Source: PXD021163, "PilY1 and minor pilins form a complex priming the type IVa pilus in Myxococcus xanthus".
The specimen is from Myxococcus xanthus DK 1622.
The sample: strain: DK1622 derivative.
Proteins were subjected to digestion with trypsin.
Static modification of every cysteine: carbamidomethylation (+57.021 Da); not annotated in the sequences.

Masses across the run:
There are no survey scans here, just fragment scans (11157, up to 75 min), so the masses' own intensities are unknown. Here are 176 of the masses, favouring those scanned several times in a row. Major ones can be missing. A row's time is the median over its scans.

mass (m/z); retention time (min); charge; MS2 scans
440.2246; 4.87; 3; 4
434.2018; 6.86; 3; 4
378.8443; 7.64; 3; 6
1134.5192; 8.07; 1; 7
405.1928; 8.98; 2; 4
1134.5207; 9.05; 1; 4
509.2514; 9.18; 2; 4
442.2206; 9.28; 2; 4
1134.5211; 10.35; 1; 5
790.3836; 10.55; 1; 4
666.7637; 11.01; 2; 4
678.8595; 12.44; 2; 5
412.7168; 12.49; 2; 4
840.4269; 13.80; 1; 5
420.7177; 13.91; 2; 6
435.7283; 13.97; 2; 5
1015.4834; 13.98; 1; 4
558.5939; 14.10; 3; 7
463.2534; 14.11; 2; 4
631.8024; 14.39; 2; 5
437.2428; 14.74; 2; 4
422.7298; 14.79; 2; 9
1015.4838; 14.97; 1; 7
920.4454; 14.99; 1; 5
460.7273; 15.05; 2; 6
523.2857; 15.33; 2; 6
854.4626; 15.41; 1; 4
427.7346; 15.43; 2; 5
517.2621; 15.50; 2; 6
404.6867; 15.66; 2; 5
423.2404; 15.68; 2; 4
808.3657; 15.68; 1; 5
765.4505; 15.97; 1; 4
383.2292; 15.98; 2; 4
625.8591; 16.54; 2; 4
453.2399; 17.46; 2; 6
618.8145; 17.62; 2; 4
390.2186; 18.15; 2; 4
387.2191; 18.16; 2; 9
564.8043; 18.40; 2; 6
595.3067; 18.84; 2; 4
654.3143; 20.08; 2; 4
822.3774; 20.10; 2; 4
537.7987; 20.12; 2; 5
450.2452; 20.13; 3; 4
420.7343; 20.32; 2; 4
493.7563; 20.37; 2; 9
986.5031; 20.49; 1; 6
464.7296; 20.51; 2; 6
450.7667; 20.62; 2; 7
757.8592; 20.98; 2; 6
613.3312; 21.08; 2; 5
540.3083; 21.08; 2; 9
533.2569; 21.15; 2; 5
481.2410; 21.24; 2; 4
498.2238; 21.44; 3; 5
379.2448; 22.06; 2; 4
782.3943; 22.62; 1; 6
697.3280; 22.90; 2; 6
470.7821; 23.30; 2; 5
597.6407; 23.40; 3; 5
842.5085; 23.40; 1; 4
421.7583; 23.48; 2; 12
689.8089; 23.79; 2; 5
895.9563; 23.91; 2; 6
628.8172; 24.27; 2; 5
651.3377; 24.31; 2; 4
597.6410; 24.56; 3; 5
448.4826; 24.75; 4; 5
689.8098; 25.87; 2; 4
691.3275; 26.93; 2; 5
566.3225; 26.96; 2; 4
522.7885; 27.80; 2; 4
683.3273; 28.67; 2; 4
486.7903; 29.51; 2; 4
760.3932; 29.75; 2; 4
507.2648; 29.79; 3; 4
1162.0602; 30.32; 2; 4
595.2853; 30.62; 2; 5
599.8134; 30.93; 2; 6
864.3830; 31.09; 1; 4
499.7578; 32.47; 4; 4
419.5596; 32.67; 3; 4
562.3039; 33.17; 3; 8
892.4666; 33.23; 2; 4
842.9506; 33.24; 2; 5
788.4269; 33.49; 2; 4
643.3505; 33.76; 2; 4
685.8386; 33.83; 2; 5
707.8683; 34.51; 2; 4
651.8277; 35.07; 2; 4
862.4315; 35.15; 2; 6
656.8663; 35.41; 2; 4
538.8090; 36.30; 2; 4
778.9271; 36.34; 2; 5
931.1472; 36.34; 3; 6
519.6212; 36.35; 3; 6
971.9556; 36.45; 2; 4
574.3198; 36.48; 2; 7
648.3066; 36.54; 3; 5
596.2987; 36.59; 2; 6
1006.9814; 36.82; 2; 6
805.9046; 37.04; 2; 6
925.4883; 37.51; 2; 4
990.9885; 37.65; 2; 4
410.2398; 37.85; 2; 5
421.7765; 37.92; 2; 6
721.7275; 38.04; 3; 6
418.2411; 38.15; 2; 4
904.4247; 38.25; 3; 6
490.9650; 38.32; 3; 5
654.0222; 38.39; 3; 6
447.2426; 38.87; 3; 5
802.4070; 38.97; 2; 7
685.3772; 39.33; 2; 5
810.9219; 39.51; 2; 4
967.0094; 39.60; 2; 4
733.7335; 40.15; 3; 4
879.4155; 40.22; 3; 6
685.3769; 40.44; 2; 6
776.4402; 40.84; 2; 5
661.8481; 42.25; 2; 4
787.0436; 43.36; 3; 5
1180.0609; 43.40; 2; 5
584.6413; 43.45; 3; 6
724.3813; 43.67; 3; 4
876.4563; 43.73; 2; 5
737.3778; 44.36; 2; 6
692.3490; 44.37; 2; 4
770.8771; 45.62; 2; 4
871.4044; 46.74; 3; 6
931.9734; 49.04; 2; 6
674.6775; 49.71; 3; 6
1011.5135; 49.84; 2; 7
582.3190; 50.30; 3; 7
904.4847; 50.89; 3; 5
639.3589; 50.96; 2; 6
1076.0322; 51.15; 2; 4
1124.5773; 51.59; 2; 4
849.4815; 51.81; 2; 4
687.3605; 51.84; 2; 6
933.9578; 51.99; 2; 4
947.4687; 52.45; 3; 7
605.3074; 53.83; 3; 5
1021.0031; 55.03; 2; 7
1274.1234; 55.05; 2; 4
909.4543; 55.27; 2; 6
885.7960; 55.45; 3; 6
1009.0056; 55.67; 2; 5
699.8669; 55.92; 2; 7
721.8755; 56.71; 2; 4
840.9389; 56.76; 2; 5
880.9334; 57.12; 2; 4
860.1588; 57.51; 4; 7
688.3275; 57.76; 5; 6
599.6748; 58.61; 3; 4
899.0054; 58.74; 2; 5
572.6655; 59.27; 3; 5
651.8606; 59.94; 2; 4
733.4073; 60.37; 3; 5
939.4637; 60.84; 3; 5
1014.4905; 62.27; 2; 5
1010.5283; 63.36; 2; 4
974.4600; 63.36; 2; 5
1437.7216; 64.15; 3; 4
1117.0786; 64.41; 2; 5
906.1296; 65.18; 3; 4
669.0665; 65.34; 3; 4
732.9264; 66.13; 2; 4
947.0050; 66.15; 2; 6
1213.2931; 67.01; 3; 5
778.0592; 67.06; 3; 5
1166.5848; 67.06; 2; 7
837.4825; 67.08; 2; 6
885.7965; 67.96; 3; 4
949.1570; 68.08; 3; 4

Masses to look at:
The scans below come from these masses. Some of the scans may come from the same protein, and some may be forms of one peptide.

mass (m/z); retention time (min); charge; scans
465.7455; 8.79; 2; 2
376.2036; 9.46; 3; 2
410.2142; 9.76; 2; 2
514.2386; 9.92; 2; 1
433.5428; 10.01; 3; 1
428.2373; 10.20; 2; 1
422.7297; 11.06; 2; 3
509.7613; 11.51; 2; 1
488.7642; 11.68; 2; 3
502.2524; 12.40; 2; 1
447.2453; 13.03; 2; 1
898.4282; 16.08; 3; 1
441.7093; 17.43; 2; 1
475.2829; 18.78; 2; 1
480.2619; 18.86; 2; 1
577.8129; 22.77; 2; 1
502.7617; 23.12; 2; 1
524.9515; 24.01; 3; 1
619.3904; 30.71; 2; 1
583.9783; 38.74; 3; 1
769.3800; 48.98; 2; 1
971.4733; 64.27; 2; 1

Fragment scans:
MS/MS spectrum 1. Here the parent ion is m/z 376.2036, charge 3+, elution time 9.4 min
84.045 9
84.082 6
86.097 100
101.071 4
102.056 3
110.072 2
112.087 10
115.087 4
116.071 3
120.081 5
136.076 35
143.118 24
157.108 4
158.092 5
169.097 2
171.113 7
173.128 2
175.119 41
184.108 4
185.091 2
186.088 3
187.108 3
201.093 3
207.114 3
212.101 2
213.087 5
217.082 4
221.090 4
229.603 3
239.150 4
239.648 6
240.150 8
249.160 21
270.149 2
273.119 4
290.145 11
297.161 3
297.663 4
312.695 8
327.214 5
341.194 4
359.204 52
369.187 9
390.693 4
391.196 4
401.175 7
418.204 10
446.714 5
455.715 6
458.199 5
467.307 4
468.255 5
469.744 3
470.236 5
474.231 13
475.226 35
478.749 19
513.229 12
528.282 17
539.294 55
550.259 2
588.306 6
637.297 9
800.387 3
Explained peaks: 175.119 (y1); 290.145 (y2); 418.204 (y3); 475.226 (y4); 588.306 (y5); 800.387 (y7); 478.749 (y8^2+); 528.282 (y9^2+); 171.113 (b2); 327.214 (b3); 539.294 (b5); 270.149 (b5^2+); 157.108 (y1-18); 158.092 (y1-17); 273.119 (y2-17); 401.175 (y3-17); 201.093 (y3-17^2+); 458.199 (y4-17); 229.603 (y4-17^2+); 469.744 (y8-18^2+); 470.236 (y8-17^2+); 143.118 (a2); 185.091 (int. PD-28); 186.088 (int. GQ); 213.087 (int. PD); 369.187 (int. RPD); 468.255 (int. VRPD); 84.045 (imm. Q-17); 86.097 (imm. L/I); 101.071 (imm. Q); 112.087 (imm. R-17)
Proposed sequence: AVRPDLGQDR
Match probability: 99%
Lower-ranked matches: none found

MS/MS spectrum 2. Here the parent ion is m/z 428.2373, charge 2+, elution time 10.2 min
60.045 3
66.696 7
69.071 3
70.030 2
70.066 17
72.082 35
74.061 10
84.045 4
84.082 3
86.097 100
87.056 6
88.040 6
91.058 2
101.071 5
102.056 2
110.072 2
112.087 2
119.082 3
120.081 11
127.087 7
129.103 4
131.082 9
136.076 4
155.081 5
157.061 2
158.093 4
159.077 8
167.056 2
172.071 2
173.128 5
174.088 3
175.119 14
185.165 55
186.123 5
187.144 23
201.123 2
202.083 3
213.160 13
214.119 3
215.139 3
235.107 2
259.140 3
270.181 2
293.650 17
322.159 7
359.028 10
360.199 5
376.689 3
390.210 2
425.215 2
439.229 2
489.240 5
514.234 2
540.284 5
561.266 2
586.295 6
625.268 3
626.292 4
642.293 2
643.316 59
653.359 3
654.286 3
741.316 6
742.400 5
Explained peaks: 175.119 (y1); 360.199 (y3); 489.240 (y4); 586.295 (y5); 293.650 (y5^2+); 643.316 (y6); 322.159 (y6^2+); 213.160 (b2); 270.181 (b3); 158.093 (y1-17); 626.292 (y6-17); 185.165 (a2); 127.087 (int. GP-28); 155.081 (int. GP); 70.066 (imm. P); 72.082 (imm. V); 84.045 (imm. E-18); 86.097 (imm. L/I); 87.056 (imm. N); 102.056 (imm. E); 112.087 (imm. R-17)
Proposed sequence: LVGPENAR
Match probability: 99%
Lower-ranked matches: none found

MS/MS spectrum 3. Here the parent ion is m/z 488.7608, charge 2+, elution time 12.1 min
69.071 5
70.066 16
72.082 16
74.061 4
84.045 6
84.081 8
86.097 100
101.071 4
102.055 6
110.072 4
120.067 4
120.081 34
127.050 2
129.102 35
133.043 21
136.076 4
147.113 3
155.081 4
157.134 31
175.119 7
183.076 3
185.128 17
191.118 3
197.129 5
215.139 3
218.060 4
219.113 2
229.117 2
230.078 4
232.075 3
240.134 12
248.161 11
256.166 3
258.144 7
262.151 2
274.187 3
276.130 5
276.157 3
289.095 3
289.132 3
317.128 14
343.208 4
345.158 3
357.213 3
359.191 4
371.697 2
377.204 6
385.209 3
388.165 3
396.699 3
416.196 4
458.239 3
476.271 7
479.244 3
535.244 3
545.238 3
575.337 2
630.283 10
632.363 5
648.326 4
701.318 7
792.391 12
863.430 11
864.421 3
Explained peaks: 120.067 (y1); 248.161 (y2); 377.204 (y3); 476.271 (y4); 575.337 (y5); 632.363 (y6); 792.391 (y7); 396.699 (y7^2+); 863.430 (y8); 185.128 (b2); 345.158 (b3); 102.055 (y1-18); 359.191 (y3-18); 157.134 (a2); 218.060 (int. CG); 229.117 (int. VE); 232.075 (int. AC); 240.134 (int. EK-18); 256.166 (int. GVV); 258.144 (int. EK); 289.095 (int. ACG); 317.128 (int. CGV); 357.213 (int. VEK); 385.209 (int. GVVE); 388.165 (int. ACGV); 416.196 (int. CGVV); 72.082 (imm. V); 74.061 (imm. T); 84.045 (imm. E-18); 84.081 (imm. K-17); 86.097 (imm. L/I); 133.043 (imm. C(cam))
Proposed sequence: IACGVVEKT
Match probability: 99%
Lower-ranked matches: none found

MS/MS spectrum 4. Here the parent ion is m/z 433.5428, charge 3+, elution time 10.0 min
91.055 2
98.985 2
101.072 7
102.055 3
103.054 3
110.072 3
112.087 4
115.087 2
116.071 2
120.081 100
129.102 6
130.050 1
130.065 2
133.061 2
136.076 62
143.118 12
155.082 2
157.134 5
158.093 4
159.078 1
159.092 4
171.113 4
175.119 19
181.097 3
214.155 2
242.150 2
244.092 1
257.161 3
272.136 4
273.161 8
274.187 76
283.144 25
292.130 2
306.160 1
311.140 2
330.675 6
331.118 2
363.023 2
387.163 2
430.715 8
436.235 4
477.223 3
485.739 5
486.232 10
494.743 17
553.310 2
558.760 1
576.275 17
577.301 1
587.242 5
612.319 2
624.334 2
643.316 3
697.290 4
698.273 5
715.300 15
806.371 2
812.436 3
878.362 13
Explained peaks: 175.119 (y1); 274.187 (y2); 273.161 (y4^2+); 330.675 (y5^2+); 430.715 (y7^2+); 494.743 (y8^2+); 576.275 (y9^2+); 311.140 (b2); 158.093 (y1-17); 257.161 (y2-17); 643.316 (y5-17); 485.739 (y8-18^2+); 486.232 (y8-17^2+); 283.144 (a2); 272.136 (int. DR); 292.130 (int. YQ); 387.163 (int. DRD); 101.072 (imm. Q); 102.055 (imm. E); 112.087 (imm. R-17); 120.081 (imm. F); 136.076 (imm. Y)
Proposed sequence: FYQAEDRDVR
Match probability: 99%
Lower-ranked matches: none found

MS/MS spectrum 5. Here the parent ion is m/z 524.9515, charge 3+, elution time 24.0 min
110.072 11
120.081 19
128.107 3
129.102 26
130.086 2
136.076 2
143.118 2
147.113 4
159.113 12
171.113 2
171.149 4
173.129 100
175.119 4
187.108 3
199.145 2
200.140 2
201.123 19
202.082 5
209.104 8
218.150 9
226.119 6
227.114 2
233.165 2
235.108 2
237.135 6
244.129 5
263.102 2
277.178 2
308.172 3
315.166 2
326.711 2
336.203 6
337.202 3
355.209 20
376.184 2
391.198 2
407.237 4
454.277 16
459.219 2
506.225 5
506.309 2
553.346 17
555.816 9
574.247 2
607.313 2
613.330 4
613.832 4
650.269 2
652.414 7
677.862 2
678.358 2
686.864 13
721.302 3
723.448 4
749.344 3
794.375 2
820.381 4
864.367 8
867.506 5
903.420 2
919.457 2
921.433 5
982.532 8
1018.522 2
Explained peaks: 147.113 (y1); 218.150 (y2); 355.209 (y3); 454.277 (y4); 553.346 (y5); 277.178 (y5^2+); 652.414 (y6); 326.711 (y6^2+); 723.448 (y7); 867.506 (y9); 982.532 (y10); 555.816 (y11^2+); 613.330 (y12^2+); 686.864 (y13^2+); 201.123 (b2); 921.433 (b9); 678.358 (b13^2+); 129.102 (y1-18); 130.086 (y1-17); 200.140 (y2-18); 677.862 (y13-18^2+); 903.420 (b9-18); 173.129 (a2); 143.118 (int. AV-28); 171.113 (int. AV); 171.149 (int. VV-28); 199.145 (int. VV); 209.104 (int. HA); 235.108 (int. FD-28); 237.135 (int. VH); 244.129 (int. DK); 263.102 (int. FD); 308.172 (int. VHA); 315.166 (int. GSAV); 336.203 (int. VVH); 376.184 (int. LFD); 391.198 (int. FDK); 407.237 (int. VVHA); 506.225 (int. FDKD); 110.072 (imm. H); 120.081 (imm. F); 613.832 (y12^2+ M+1)
Proposed sequence: SLFDKDGSAVVVHAK
Match probability: 99%
Lower-ranked matches: none found

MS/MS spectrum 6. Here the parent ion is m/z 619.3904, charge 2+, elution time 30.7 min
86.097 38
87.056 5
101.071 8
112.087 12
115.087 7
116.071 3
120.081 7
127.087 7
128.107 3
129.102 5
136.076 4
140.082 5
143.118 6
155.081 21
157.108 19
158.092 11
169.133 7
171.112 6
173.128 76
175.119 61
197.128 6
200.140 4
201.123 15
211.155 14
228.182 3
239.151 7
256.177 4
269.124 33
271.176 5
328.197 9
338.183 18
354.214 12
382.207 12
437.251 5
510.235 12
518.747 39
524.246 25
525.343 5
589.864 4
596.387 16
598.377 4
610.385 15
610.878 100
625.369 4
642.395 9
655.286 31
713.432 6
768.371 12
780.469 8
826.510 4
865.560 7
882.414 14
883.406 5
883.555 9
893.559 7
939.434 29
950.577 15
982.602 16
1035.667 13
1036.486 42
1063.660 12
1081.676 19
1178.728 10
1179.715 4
Explained peaks: 175.119 (y1); 642.395 (y6); 713.432 (y7); 826.510 (y8); 982.602 (y10); 1081.676 (y11); 256.177 (b2); 525.343 (b5); 596.387 (b6); 780.469 (b8); 893.559 (b9); 950.577 (b10); 1063.660 (b11); 157.108 (y1-18); 158.092 (y1-17); 271.176 (y2-17); 328.197 (y3-17); 625.369 (y6-17); 239.151 (b2-17); 228.182 (a2); 865.560 (a9); 1035.667 (a11); 610.385 (p-18^2+); 610.878 (p-17^2+); 86.097 (imm. L/I); 112.087 (imm. R-17)
Proposed sequence: RVVGLAPSIGIR
Match probability: 99%
Lower-ranked matches: none found
Further peaks fit a co-eluting peptide: TVPGNLMGEYR (2+), giving 201.123 (b2); 338.183 (y2); 524.246 (y4); 655.286 (y5); 768.371 (y6); 882.414 (y7); 939.434 (y8); 1036.486 (y9)

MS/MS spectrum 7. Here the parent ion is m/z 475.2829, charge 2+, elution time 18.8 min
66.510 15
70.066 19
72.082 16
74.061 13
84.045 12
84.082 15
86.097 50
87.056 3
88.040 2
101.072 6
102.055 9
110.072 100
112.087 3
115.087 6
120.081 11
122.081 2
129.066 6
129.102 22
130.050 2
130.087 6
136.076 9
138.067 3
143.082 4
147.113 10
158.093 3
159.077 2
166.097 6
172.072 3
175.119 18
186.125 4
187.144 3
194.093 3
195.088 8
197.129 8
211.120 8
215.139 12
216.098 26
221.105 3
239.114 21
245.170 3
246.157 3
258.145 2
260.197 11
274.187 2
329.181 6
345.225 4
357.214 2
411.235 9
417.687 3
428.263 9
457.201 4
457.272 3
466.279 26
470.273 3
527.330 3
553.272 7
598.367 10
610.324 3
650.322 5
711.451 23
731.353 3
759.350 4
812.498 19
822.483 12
Explained peaks: 175.119 (y1); 274.187 (y2); 428.263 (y4); 527.330 (y5); 598.367 (y6); 711.451 (y7); 812.498 (y8); 239.114 (b2); 158.093 (y1-17); 411.235 (y4-17); 221.105 (b2-18); 211.120 (a2); 466.279 (p-18^2+); 187.144 (int. TL-28); 197.129 (int. VP); 215.139 (int. TL); 70.066 (imm. P); 72.082 (imm. V); 74.061 (imm. T); 86.097 (imm. L/I); 110.072 (imm. H); 112.087 (imm. R-17)
Proposed sequence: HTLAVPGVR
Match probability: 99%
Lower-ranked matches: none found

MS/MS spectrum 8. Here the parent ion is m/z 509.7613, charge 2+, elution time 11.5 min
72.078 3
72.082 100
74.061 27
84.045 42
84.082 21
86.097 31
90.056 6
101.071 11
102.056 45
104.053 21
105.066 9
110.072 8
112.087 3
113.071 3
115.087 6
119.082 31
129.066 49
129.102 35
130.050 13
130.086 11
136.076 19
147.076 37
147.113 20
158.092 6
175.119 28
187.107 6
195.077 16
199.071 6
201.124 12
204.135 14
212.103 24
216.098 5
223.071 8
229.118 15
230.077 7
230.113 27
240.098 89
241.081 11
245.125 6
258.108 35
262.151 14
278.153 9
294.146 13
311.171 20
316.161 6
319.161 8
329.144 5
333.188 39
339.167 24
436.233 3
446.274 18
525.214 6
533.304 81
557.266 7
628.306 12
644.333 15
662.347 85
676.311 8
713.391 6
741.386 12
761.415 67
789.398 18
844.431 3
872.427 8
Explained peaks: 175.119 (y1); 262.151 (y2); 333.188 (y3); 446.274 (y4); 533.304 (y5); 662.347 (y6); 761.415 (y7); 258.108 (b2); 158.092 (y1-17); 245.125 (y2-17); 316.161 (y3-17); 644.333 (y6-18); 436.233 (y8-18^2+); 240.098 (b2-18); 241.081 (b2-17); 339.167 (b3-18); 102.056 (a1); 230.113 (a2); 201.124 (int. SI); 229.118 (int. VE); 72.082 (imm. V); 84.045 (imm. E-18); 86.097 (imm. L/I); 101.071 (imm. Q); 112.087 (imm. R-17)
Proposed sequence: EQVESIASR
Match probability: 99%
Lower-ranked matches: none found

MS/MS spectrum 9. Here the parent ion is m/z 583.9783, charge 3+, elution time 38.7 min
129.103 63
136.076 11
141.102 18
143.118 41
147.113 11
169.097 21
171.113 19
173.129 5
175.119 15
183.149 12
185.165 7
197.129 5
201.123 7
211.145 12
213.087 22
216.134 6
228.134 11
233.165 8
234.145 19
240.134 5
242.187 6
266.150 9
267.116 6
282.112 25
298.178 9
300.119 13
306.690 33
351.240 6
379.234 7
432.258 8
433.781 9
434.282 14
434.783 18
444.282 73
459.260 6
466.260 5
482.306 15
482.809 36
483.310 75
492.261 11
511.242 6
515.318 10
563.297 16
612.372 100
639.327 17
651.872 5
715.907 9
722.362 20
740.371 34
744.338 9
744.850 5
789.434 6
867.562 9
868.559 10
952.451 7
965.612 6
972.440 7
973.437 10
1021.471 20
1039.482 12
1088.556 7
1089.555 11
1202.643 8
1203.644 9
Explained peaks: 147.113 (y1); 234.145 (y2); 444.282 (y4); 515.318 (y5); 612.372 (y6); 306.690 (y6^2+); 492.261 (b5); 639.327 (b6); 740.371 (b7); 952.451 (b9); 1039.482 (b10); 129.103 (y1-18); 216.134 (y2-18); 298.178 (y6-17^2+); 722.362 (b7-18); 1021.471 (b10-18); 511.242 (b10-18^2+); 266.150 (int. PAP); 300.119 (int. PDS); 379.234 (int. PAPL); 459.260 (int. PLFT)
Proposed sequence: SGHPLFTPDSVPAPLSK
Match probability: 99%
Lower-ranked matches: none found

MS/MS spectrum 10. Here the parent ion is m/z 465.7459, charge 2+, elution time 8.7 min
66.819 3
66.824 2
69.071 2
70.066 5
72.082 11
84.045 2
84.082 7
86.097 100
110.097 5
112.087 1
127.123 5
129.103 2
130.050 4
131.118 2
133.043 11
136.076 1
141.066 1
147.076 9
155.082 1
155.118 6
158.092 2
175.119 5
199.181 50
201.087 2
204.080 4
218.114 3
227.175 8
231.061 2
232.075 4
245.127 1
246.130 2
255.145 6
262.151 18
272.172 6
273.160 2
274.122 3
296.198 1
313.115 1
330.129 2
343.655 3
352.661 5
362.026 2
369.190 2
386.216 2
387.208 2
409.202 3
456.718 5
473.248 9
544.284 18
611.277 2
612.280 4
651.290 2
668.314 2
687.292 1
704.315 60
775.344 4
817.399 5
Explained peaks: 175.119 (y1); 272.172 (y2); 386.216 (y3); 473.248 (y4); 544.284 (y5); 704.315 (y6); 352.661 (y6^2+); 817.399 (y7); 409.202 (y7^2+); 227.175 (b2); 387.208 (b3); 158.092 (y1-17); 255.145 (y2-17); 687.292 (y6-17); 343.655 (y6-18^2+); 199.181 (a2); 204.080 (int. CA-28); 232.075 (int. CA); 274.122 (int. IC); 70.066 (imm. P); 86.097 (imm. L/I); 112.087 (imm. R-17); 133.043 (imm. C(cam))
Proposed sequence: IICASNPR
Match probability: 99%
Lower-ranked matches: none found

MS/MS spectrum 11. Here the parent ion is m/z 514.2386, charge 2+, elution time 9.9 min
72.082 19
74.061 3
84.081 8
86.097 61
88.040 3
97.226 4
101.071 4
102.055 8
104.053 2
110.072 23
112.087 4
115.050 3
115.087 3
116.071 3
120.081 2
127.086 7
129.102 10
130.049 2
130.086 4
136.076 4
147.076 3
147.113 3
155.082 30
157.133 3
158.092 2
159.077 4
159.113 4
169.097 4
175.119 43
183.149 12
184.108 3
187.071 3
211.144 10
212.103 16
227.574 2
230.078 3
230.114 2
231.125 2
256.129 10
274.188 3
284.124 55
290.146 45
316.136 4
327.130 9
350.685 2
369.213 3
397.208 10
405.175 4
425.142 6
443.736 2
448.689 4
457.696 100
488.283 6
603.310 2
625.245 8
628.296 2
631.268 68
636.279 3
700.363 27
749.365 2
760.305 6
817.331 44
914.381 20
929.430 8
Explained peaks: 175.119 (y1); 290.146 (y2); 405.175 (y3); 631.268 (y5); 316.136 (y5^2+); 760.305 (y6); 817.331 (y7); 914.381 (y8); 457.696 (y8^2+); 211.144 (b2); 397.208 (b4); 158.092 (y1-17); 448.689 (y8-18^2+); 183.149 (a2); 369.213 (a4); 127.086 (int. PG-28); 155.082 (int. PG); 159.077 (int. GE-28); 187.071 (int. GE); 284.124 (int. PGE); 625.245 (int. PGEPED); 86.097 (imm. L/I); 88.040 (imm. D); 102.055 (imm. E); 112.087 (imm. R-17)
Proposed sequence: IPGEPEDDR
Match probability: 99%
Lower-ranked matches: none found

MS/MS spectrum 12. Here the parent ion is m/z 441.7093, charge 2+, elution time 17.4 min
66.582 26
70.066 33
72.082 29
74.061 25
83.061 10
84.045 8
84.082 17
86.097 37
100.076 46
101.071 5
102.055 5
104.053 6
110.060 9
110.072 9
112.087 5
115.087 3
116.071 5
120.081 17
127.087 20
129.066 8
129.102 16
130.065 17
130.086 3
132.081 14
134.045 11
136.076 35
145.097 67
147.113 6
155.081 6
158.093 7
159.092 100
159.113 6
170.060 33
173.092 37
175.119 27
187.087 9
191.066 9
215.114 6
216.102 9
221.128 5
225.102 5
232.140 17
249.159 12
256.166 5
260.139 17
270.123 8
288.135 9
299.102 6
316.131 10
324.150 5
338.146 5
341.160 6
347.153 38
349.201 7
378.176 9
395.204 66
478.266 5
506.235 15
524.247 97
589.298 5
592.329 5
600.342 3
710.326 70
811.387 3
Explained peaks: 175.119 (y1); 232.140 (y2); 395.204 (y3); 524.247 (y4); 710.326 (y5); 173.092 (b2); 158.093 (y1-17); 215.114 (y2-17); 378.176 (y3-17); 506.235 (y4-18); 347.153 (y5-17^2+); 155.081 (b2-18); 341.160 (b3-18); 145.097 (a2); 260.139 (int. TW-28); 270.123 (int. TW-18); 288.135 (int. TW); 316.131 (int. WE); 74.061 (imm. T); 84.045 (imm. E-18); 102.055 (imm. E); 112.087 (imm. R-17); 136.076 (imm. Y); 159.092 (imm. W)
Proposed sequence: ATWEYGR
Match probability: 99%
Lower-ranked matches: none found

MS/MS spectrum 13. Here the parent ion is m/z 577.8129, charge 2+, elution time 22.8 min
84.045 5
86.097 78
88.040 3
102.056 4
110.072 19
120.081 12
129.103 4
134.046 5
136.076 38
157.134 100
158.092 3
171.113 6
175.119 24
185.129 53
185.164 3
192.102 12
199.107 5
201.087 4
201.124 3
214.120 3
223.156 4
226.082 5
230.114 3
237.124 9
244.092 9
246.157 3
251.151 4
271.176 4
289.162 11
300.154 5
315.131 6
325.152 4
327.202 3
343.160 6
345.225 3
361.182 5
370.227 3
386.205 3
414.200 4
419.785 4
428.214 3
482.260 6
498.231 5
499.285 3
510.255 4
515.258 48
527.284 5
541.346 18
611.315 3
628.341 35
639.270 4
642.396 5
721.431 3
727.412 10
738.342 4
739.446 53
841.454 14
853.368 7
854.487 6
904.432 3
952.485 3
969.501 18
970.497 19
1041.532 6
Explained peaks: 175.119 (y1); 289.162 (y2); 515.258 (y4); 628.341 (y5); 727.412 (y6); 841.454 (y7); 970.497 (y8); 1041.532 (y9); 185.129 (b2); 428.214 (b4); 527.284 (b5); 158.092 (y1-17); 498.231 (y4-17); 611.315 (y5-17); 952.485 (y8-18); 510.255 (b5-17); 157.134 (a2); 499.285 (a5); 201.087 (int. AE); 214.120 (int. NV); 226.082 (int. EN-18); 244.092 (int. EN); 315.131 (int. AEN); 325.152 (int. ENV-18); 327.202 (int. NVL); 343.160 (int. ENV); 414.200 (int. AENV); 84.045 (imm. E-18); 86.097 (imm. L/I); 102.056 (imm. E)
Proposed sequence: LAENVLPENR
Match probability: 99%
Lower-ranked matches: none found

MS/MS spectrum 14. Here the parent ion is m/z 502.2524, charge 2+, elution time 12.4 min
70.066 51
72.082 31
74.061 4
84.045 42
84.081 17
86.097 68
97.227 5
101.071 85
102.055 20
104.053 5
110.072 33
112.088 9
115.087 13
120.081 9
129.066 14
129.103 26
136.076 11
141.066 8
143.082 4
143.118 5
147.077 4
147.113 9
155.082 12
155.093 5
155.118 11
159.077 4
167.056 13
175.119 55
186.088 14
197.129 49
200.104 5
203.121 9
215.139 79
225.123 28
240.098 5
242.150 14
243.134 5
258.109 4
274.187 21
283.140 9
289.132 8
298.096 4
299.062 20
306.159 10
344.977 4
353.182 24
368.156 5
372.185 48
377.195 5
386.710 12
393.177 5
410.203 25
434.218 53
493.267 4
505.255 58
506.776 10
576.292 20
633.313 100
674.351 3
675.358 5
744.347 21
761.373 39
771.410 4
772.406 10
Explained peaks: 175.119 (y1); 306.159 (y2); 377.195 (y3); 434.218 (y4); 505.255 (y5); 576.292 (y6); 633.313 (y7); 761.373 (y8); 243.134 (b2); 289.132 (y2-17); 744.347 (y8-17); 225.123 (b2-18); 353.182 (b3-18); 410.203 (b4-18); 102.055 (a1); 215.139 (a2); 115.087 (int. AA-28); 129.066 (int. GA); 143.082 (int. AA); 186.088 (int. QG); 200.104 (int. GAA); 242.150 (int. LQ); 84.045 (imm. E-18); 86.097 (imm. L/I); 101.071 (imm. Q); 104.053 (imm. M); 112.088 (imm. R-17)
Proposed sequence: ELQGAAGAMR
Match probability: 99%
Lower-ranked matches: none found

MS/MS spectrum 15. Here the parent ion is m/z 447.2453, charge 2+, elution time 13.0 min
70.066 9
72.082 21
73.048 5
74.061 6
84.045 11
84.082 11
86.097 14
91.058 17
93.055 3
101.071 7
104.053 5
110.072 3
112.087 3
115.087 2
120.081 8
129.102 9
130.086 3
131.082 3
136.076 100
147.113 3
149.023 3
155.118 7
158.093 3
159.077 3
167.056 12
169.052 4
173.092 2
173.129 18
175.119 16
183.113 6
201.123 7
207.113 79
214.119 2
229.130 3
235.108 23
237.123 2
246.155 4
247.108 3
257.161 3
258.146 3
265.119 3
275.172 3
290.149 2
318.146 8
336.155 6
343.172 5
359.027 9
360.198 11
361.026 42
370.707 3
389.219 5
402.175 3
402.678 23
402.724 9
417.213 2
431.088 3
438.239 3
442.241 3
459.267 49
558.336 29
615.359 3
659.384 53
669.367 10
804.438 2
Explained peaks: 175.119 (y1); 246.155 (y2); 360.198 (y3); 459.267 (y4); 558.336 (y5); 659.384 (y6); 235.108 (b2); 336.155 (b3); 158.093 (y1-17); 229.130 (y2-17); 343.172 (y3-17); 442.241 (y4-17); 804.438 (y7-18); 402.724 (y7-18^2+); 318.146 (b3-18); 417.213 (b4-18); 207.113 (a2); 438.239 (p-18^2+); 173.129 (int. TV-28); 183.113 (int. TV-18); 201.123 (int. TV); 214.119 (int. VN); 237.123 (int. YT-28); 247.108 (int. YT-18); 265.119 (int. YT); 72.082 (imm. V); 74.061 (imm. T); 112.087 (imm. R-17); 136.076 (imm. Y)
Proposed sequence: AYTVVNAR
Match probability: 99%
Lower-ranked matches: none found

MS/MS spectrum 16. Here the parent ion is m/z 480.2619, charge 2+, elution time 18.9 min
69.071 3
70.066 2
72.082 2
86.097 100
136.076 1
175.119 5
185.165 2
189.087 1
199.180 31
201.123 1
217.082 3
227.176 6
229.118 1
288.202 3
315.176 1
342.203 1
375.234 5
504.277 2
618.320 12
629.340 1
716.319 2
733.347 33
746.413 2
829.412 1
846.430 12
Explained peaks: 175.119 (y1); 288.202 (y2); 375.234 (y3); 504.277 (y4); 618.320 (y5); 733.347 (y6); 846.430 (y7); 227.176 (b2); 342.203 (b3); 716.319 (y6-17); 829.412 (y7-17); 199.180 (a2); 189.087 (int. ES-28); 201.123 (int. SL); 217.082 (int. ES); 229.118 (int. LD); 86.097 (imm. L/I)
Proposed sequence: ILDNESLR
Match probability: 99%
Lower-ranked matches: none found

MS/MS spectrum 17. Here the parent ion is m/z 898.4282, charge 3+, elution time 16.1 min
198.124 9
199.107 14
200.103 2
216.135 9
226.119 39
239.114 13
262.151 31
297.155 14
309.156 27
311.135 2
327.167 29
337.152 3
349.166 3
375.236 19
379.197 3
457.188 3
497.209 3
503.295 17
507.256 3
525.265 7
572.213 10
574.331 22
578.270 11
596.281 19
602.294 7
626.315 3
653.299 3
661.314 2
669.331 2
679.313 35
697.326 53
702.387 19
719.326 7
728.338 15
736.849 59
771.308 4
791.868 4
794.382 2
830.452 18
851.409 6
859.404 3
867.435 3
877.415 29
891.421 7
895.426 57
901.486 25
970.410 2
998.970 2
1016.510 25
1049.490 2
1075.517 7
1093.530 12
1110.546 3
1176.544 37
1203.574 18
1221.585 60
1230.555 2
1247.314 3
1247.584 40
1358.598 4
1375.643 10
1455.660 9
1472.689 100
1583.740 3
Explained peaks: 262.151 (y2); 375.236 (y3); 503.295 (y4); 574.331 (y5); 702.387 (y6); 830.452 (y7); 901.486 (y8); 1016.510 (y9); 1176.544 (y10); 1247.584 (y11); 1375.643 (y12); 1472.689 (y13); 736.849 (y13^2+); 851.409 (y15^2+); 998.970 (y18^2+); 1049.490 (y19^2+); 239.114 (b2); 497.209 (b6); 596.281 (b7); 697.326 (b8); 349.166 (b8^2+); 794.382 (b9); 895.426 (b10); 1093.530 (b12); 1221.585 (b13); 1230.555 (y11-17); 1358.598 (y12-17); 1455.660 (y13-17); 728.338 (y13-17^2+); 1583.740 (y14-17); 791.868 (y14-18^2+); 891.421 (y16-17^2+); 578.270 (b7-18); 679.313 (b8-18); 877.415 (b10-18); 1075.517 (b12-18); 1203.574 (b13-18); 602.294 (b13-18^2+); 669.331 (a8); 867.435 (a10); 198.124 (int. QP-28); 199.107 (int. TP); 200.103 (int. QA); 226.119 (int. QP); 297.155 (int. PQA); 309.156 (int. PTQ-18); 327.167 (int. PTQ); 457.188 (int. PQAC); 525.265 (int. PTPTQ); 572.213 (int. PQACD)
Proposed sequence: HTGGGSVTPTPTQPQACDAQQAQISR
Match probability: 99%
Lower-ranked matches: none found

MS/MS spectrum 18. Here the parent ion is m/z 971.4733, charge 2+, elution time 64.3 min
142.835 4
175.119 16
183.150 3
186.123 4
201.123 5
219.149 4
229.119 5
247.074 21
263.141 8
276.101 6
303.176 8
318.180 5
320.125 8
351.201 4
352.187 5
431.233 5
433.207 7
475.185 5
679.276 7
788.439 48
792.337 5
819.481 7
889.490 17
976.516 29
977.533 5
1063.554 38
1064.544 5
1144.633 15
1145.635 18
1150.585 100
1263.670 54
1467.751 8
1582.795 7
Explained peaks: 175.119 (y1); 303.176 (y3); 431.233 (y4); 788.439 (y7); 889.490 (y8); 976.516 (y9); 1063.554 (y10); 1150.585 (y11); 1263.670 (y12); 1467.751 (y14); 1582.795 (y15); 247.074 (b2); 475.185 (b4); 679.276 (b6); 201.123 (int. LS); 229.119 (int. DL); 318.180 (int. GFL); 320.125 (int. DGF); 433.207 (int. LDGF)
Proposed sequence: MDLDGFLSSSTPLFQGAR
Match probability: 99%
Lower-ranked matches: none found

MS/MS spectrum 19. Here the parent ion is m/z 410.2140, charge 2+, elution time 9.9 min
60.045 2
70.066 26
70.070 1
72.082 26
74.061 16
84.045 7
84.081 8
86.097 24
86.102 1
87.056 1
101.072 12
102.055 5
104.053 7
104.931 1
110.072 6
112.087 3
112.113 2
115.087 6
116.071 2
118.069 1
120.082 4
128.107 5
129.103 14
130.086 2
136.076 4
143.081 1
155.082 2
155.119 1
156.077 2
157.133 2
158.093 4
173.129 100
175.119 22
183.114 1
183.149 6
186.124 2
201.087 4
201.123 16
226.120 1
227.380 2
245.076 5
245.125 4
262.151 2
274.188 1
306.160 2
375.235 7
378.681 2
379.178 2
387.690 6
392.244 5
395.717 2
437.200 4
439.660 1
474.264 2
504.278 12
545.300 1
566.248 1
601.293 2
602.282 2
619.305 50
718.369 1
Explained peaks: 175.119 (y1); 262.151 (y2); 375.235 (y3); 504.278 (y4); 619.305 (y5); 718.369 (y6); 201.123 (b2); 158.093 (y1-17); 245.125 (y2-17); 601.293 (y5-18); 602.282 (y5-17); 183.114 (b2-18); 74.061 (a1); 173.129 (a2); 245.076 (int. DE); 60.045 (imm. S); 72.082 (imm. V); 84.045 (imm. E-18); 86.097 (imm. L/I); 102.055 (imm. E); 112.087 (imm. R-17)
Proposed sequence: TVDELSR
Match probability: 99%
Lower-ranked matches: none found

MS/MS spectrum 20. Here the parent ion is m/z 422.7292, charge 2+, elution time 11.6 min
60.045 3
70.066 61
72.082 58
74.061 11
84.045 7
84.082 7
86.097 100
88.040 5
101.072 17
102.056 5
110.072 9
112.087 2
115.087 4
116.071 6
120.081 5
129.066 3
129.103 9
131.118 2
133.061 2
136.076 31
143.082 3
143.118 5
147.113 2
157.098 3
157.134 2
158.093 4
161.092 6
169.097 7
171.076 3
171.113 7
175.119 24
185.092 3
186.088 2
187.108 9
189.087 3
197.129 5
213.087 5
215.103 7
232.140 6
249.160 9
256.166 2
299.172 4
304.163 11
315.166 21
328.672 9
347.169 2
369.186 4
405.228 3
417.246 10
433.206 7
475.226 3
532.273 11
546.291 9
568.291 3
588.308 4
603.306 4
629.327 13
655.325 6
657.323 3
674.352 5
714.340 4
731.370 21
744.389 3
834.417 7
Explained peaks: 175.119 (y1); 304.163 (y2); 433.206 (y3); 546.291 (y4); 674.352 (y5); 731.370 (y6); 171.113 (b2); 299.172 (b3); 158.093 (y1-17); 657.323 (y5-17); 328.672 (y5-18^2+); 714.340 (y6-17); 143.118 (a2); 84.045 (imm. E-18); 86.097 (imm. L/I); 101.072 (imm. Q); 102.056 (imm. E); 112.087 (imm. R-17)
Proposed sequence: LGQLEER
Match probability: 99%
Lower-ranked matches: none found

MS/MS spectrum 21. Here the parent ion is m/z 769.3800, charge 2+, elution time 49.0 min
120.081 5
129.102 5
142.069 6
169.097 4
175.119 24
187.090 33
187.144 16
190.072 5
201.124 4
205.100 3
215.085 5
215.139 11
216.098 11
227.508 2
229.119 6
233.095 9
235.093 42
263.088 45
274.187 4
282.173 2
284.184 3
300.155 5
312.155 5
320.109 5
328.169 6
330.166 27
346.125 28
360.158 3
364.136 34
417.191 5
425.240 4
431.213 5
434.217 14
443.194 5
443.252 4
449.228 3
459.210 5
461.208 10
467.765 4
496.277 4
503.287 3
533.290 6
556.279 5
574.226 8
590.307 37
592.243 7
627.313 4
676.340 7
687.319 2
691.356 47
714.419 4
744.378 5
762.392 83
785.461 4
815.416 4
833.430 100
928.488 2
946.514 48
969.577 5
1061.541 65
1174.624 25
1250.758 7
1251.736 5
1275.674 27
Explained peaks: 175.119 (y1); 274.187 (y2); 434.217 (y3); 533.290 (y4); 590.307 (y5); 691.356 (y6); 762.392 (y7); 833.430 (y8); 946.514 (y9); 1061.541 (y10); 1174.624 (y11); 1275.674 (y12); 263.088 (b2); 364.136 (b3); 592.243 (b5); 417.191 (y3-17); 744.378 (y7-18); 815.416 (y8-18); 346.125 (b3-18); 459.210 (b4-18); 687.319 (b6-18); 235.093 (a2); 187.144 (int. TL-28); 201.124 (int. LD-28); 205.100 (int. MT-28); 215.085 (int. MT-18); 215.139 (int. TL); 229.119 (int. LD); 233.095 (int. MT); 300.155 (int. DLA); 312.155 (int. TLD-18); 330.166 (int. TLD); 443.252 (int. TLDL); 461.208 (int. MTLD)
Proposed sequence: MMTLDLAATGVCVR
Match probability: 99%
Lower-ranked matches: none found

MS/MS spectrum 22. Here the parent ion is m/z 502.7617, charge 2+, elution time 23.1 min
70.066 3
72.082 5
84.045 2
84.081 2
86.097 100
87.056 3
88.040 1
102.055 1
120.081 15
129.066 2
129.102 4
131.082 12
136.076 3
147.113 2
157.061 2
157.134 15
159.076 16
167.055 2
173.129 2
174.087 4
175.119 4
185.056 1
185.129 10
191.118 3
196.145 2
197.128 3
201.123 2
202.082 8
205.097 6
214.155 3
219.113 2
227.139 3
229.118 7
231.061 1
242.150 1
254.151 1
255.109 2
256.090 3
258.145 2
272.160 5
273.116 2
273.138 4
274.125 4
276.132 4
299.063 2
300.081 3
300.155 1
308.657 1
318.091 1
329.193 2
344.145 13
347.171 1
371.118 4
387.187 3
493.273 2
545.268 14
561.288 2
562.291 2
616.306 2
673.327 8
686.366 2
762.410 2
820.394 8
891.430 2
Explained peaks: 175.119 (y1); 545.268 (y5); 273.138 (y5^2+); 616.306 (y6); 308.657 (y6^2+); 673.327 (y7); 820.394 (y8); 891.430 (y9); 185.129 (b2); 157.134 (a2); 129.066 (int. GA); 191.118 (int. AF-28); 205.097 (int. FG); 219.113 (int. AF); 276.132 (int. AFG); 347.171 (int. AFGA); 70.066 (imm. P); 84.045 (imm. E-18); 86.097 (imm. L/I); 102.055 (imm. E); 120.081 (imm. F)
Proposed sequence: LAFGAPGSER
Match probability: 99%
Lower-ranked matches: none found

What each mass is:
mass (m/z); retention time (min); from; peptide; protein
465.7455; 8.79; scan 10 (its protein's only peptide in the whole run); IICASNPR; rpmJ (rests on one peptide)
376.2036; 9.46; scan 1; AVRPDLGQDR; Lipoprotein (Q1D991)
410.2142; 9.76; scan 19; TVDELSR; menB
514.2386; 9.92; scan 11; IPGEPEDDR; 2-oxoisovalerate dehydrogenase complex, E1 component, beta subunit (Q1D3P0)
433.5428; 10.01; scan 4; FYQAEDRDVR; Membrane protein (Q1D376)
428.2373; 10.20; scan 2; LVGPENAR; Lipoprotein (Q1D991)
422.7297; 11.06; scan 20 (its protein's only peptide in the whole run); LGQLEER; Tetratricopeptide repeat protein (Q1DGA8) (rests on one peptide)
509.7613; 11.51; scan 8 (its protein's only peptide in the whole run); EQVESIASR; Methyl-accepting chemotaxis protein (Q1CX08) (rests on one peptide)
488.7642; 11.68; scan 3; IACGVVEKT; sodC
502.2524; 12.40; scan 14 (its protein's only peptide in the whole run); ELQGAAGAMR; PEGA domain-containing protein (Q1D9H2) (rests on one peptide)
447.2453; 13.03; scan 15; AYTVVNAR; TonB-dependent receptor (Q1CZJ4)
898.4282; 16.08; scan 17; HTGGGSVTPTPTQPQACDAQQAQISR; Lipoprotein (Q1CWM1)
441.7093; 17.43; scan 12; ATWEYGR; Outer membrane protein beta-barrel domain-containing protein (Q1D3C1)
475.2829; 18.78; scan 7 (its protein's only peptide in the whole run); HTLAVPGVR; Cation efflux family protein (Q1D7X1) (rests on one peptide)
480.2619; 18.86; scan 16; ILDNESLR; Outer membrane protein beta-barrel domain-containing protein (Q1D3C1)
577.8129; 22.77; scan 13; LAENVLPENR; Membrane protein (Q1D376)
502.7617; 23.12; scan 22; LAFGAPGSER; Lipoprotein (Q1D991)
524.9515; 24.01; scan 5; SLFDKDGSAVVVHAK; sodC
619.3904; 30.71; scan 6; RVVGLAPSIGIR; Outer membrane protein beta-barrel domain-containing protein (Q1D9I7)
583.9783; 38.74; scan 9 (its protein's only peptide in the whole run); SGHPLFTPDSVPAPLSK; Cytochrome c (Q1DC02) (rests on one peptide)
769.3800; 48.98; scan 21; MMTLDLAATGVCVR; Lipoprotein (Q1CWM1)
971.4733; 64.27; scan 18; MDLDGFLSSSTPLFQGAR; Lipoprotein (Q1D991)

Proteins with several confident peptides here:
- Scans 1, 2, 18 and 22: 4 peptides of Lipoprotein (MXAN_2563, Q1D991). These scans cover residues 31-40, 140-147, 337-354 and 384-393 of its 610 residues.
- Scans 3 and 5: 2 peptides of Superoxide dismutase [Cu-Zn] (sodC, Q1D024). These scans cover residues 154-168 and 184-192 of its 192 residues.
- Scans 4 and 13: 2 peptides of Membrane protein (MXAN_4735, Q1D376). These scans cover residues 84-93 and 111-120 of its 415 residues.
- Scans 12 and 16: 2 peptides of Outer membrane protein beta-barrel domain-containing protein (MXAN_4686, Q1D3C1). These scans cover residues 136-150 of its 275 residues.
- Scans 17 and 21: 2 peptides of Lipoprotein (MXAN_7089, Q1CWM1). These scans cover residues 20-45 and 143-156 of its 206 residues.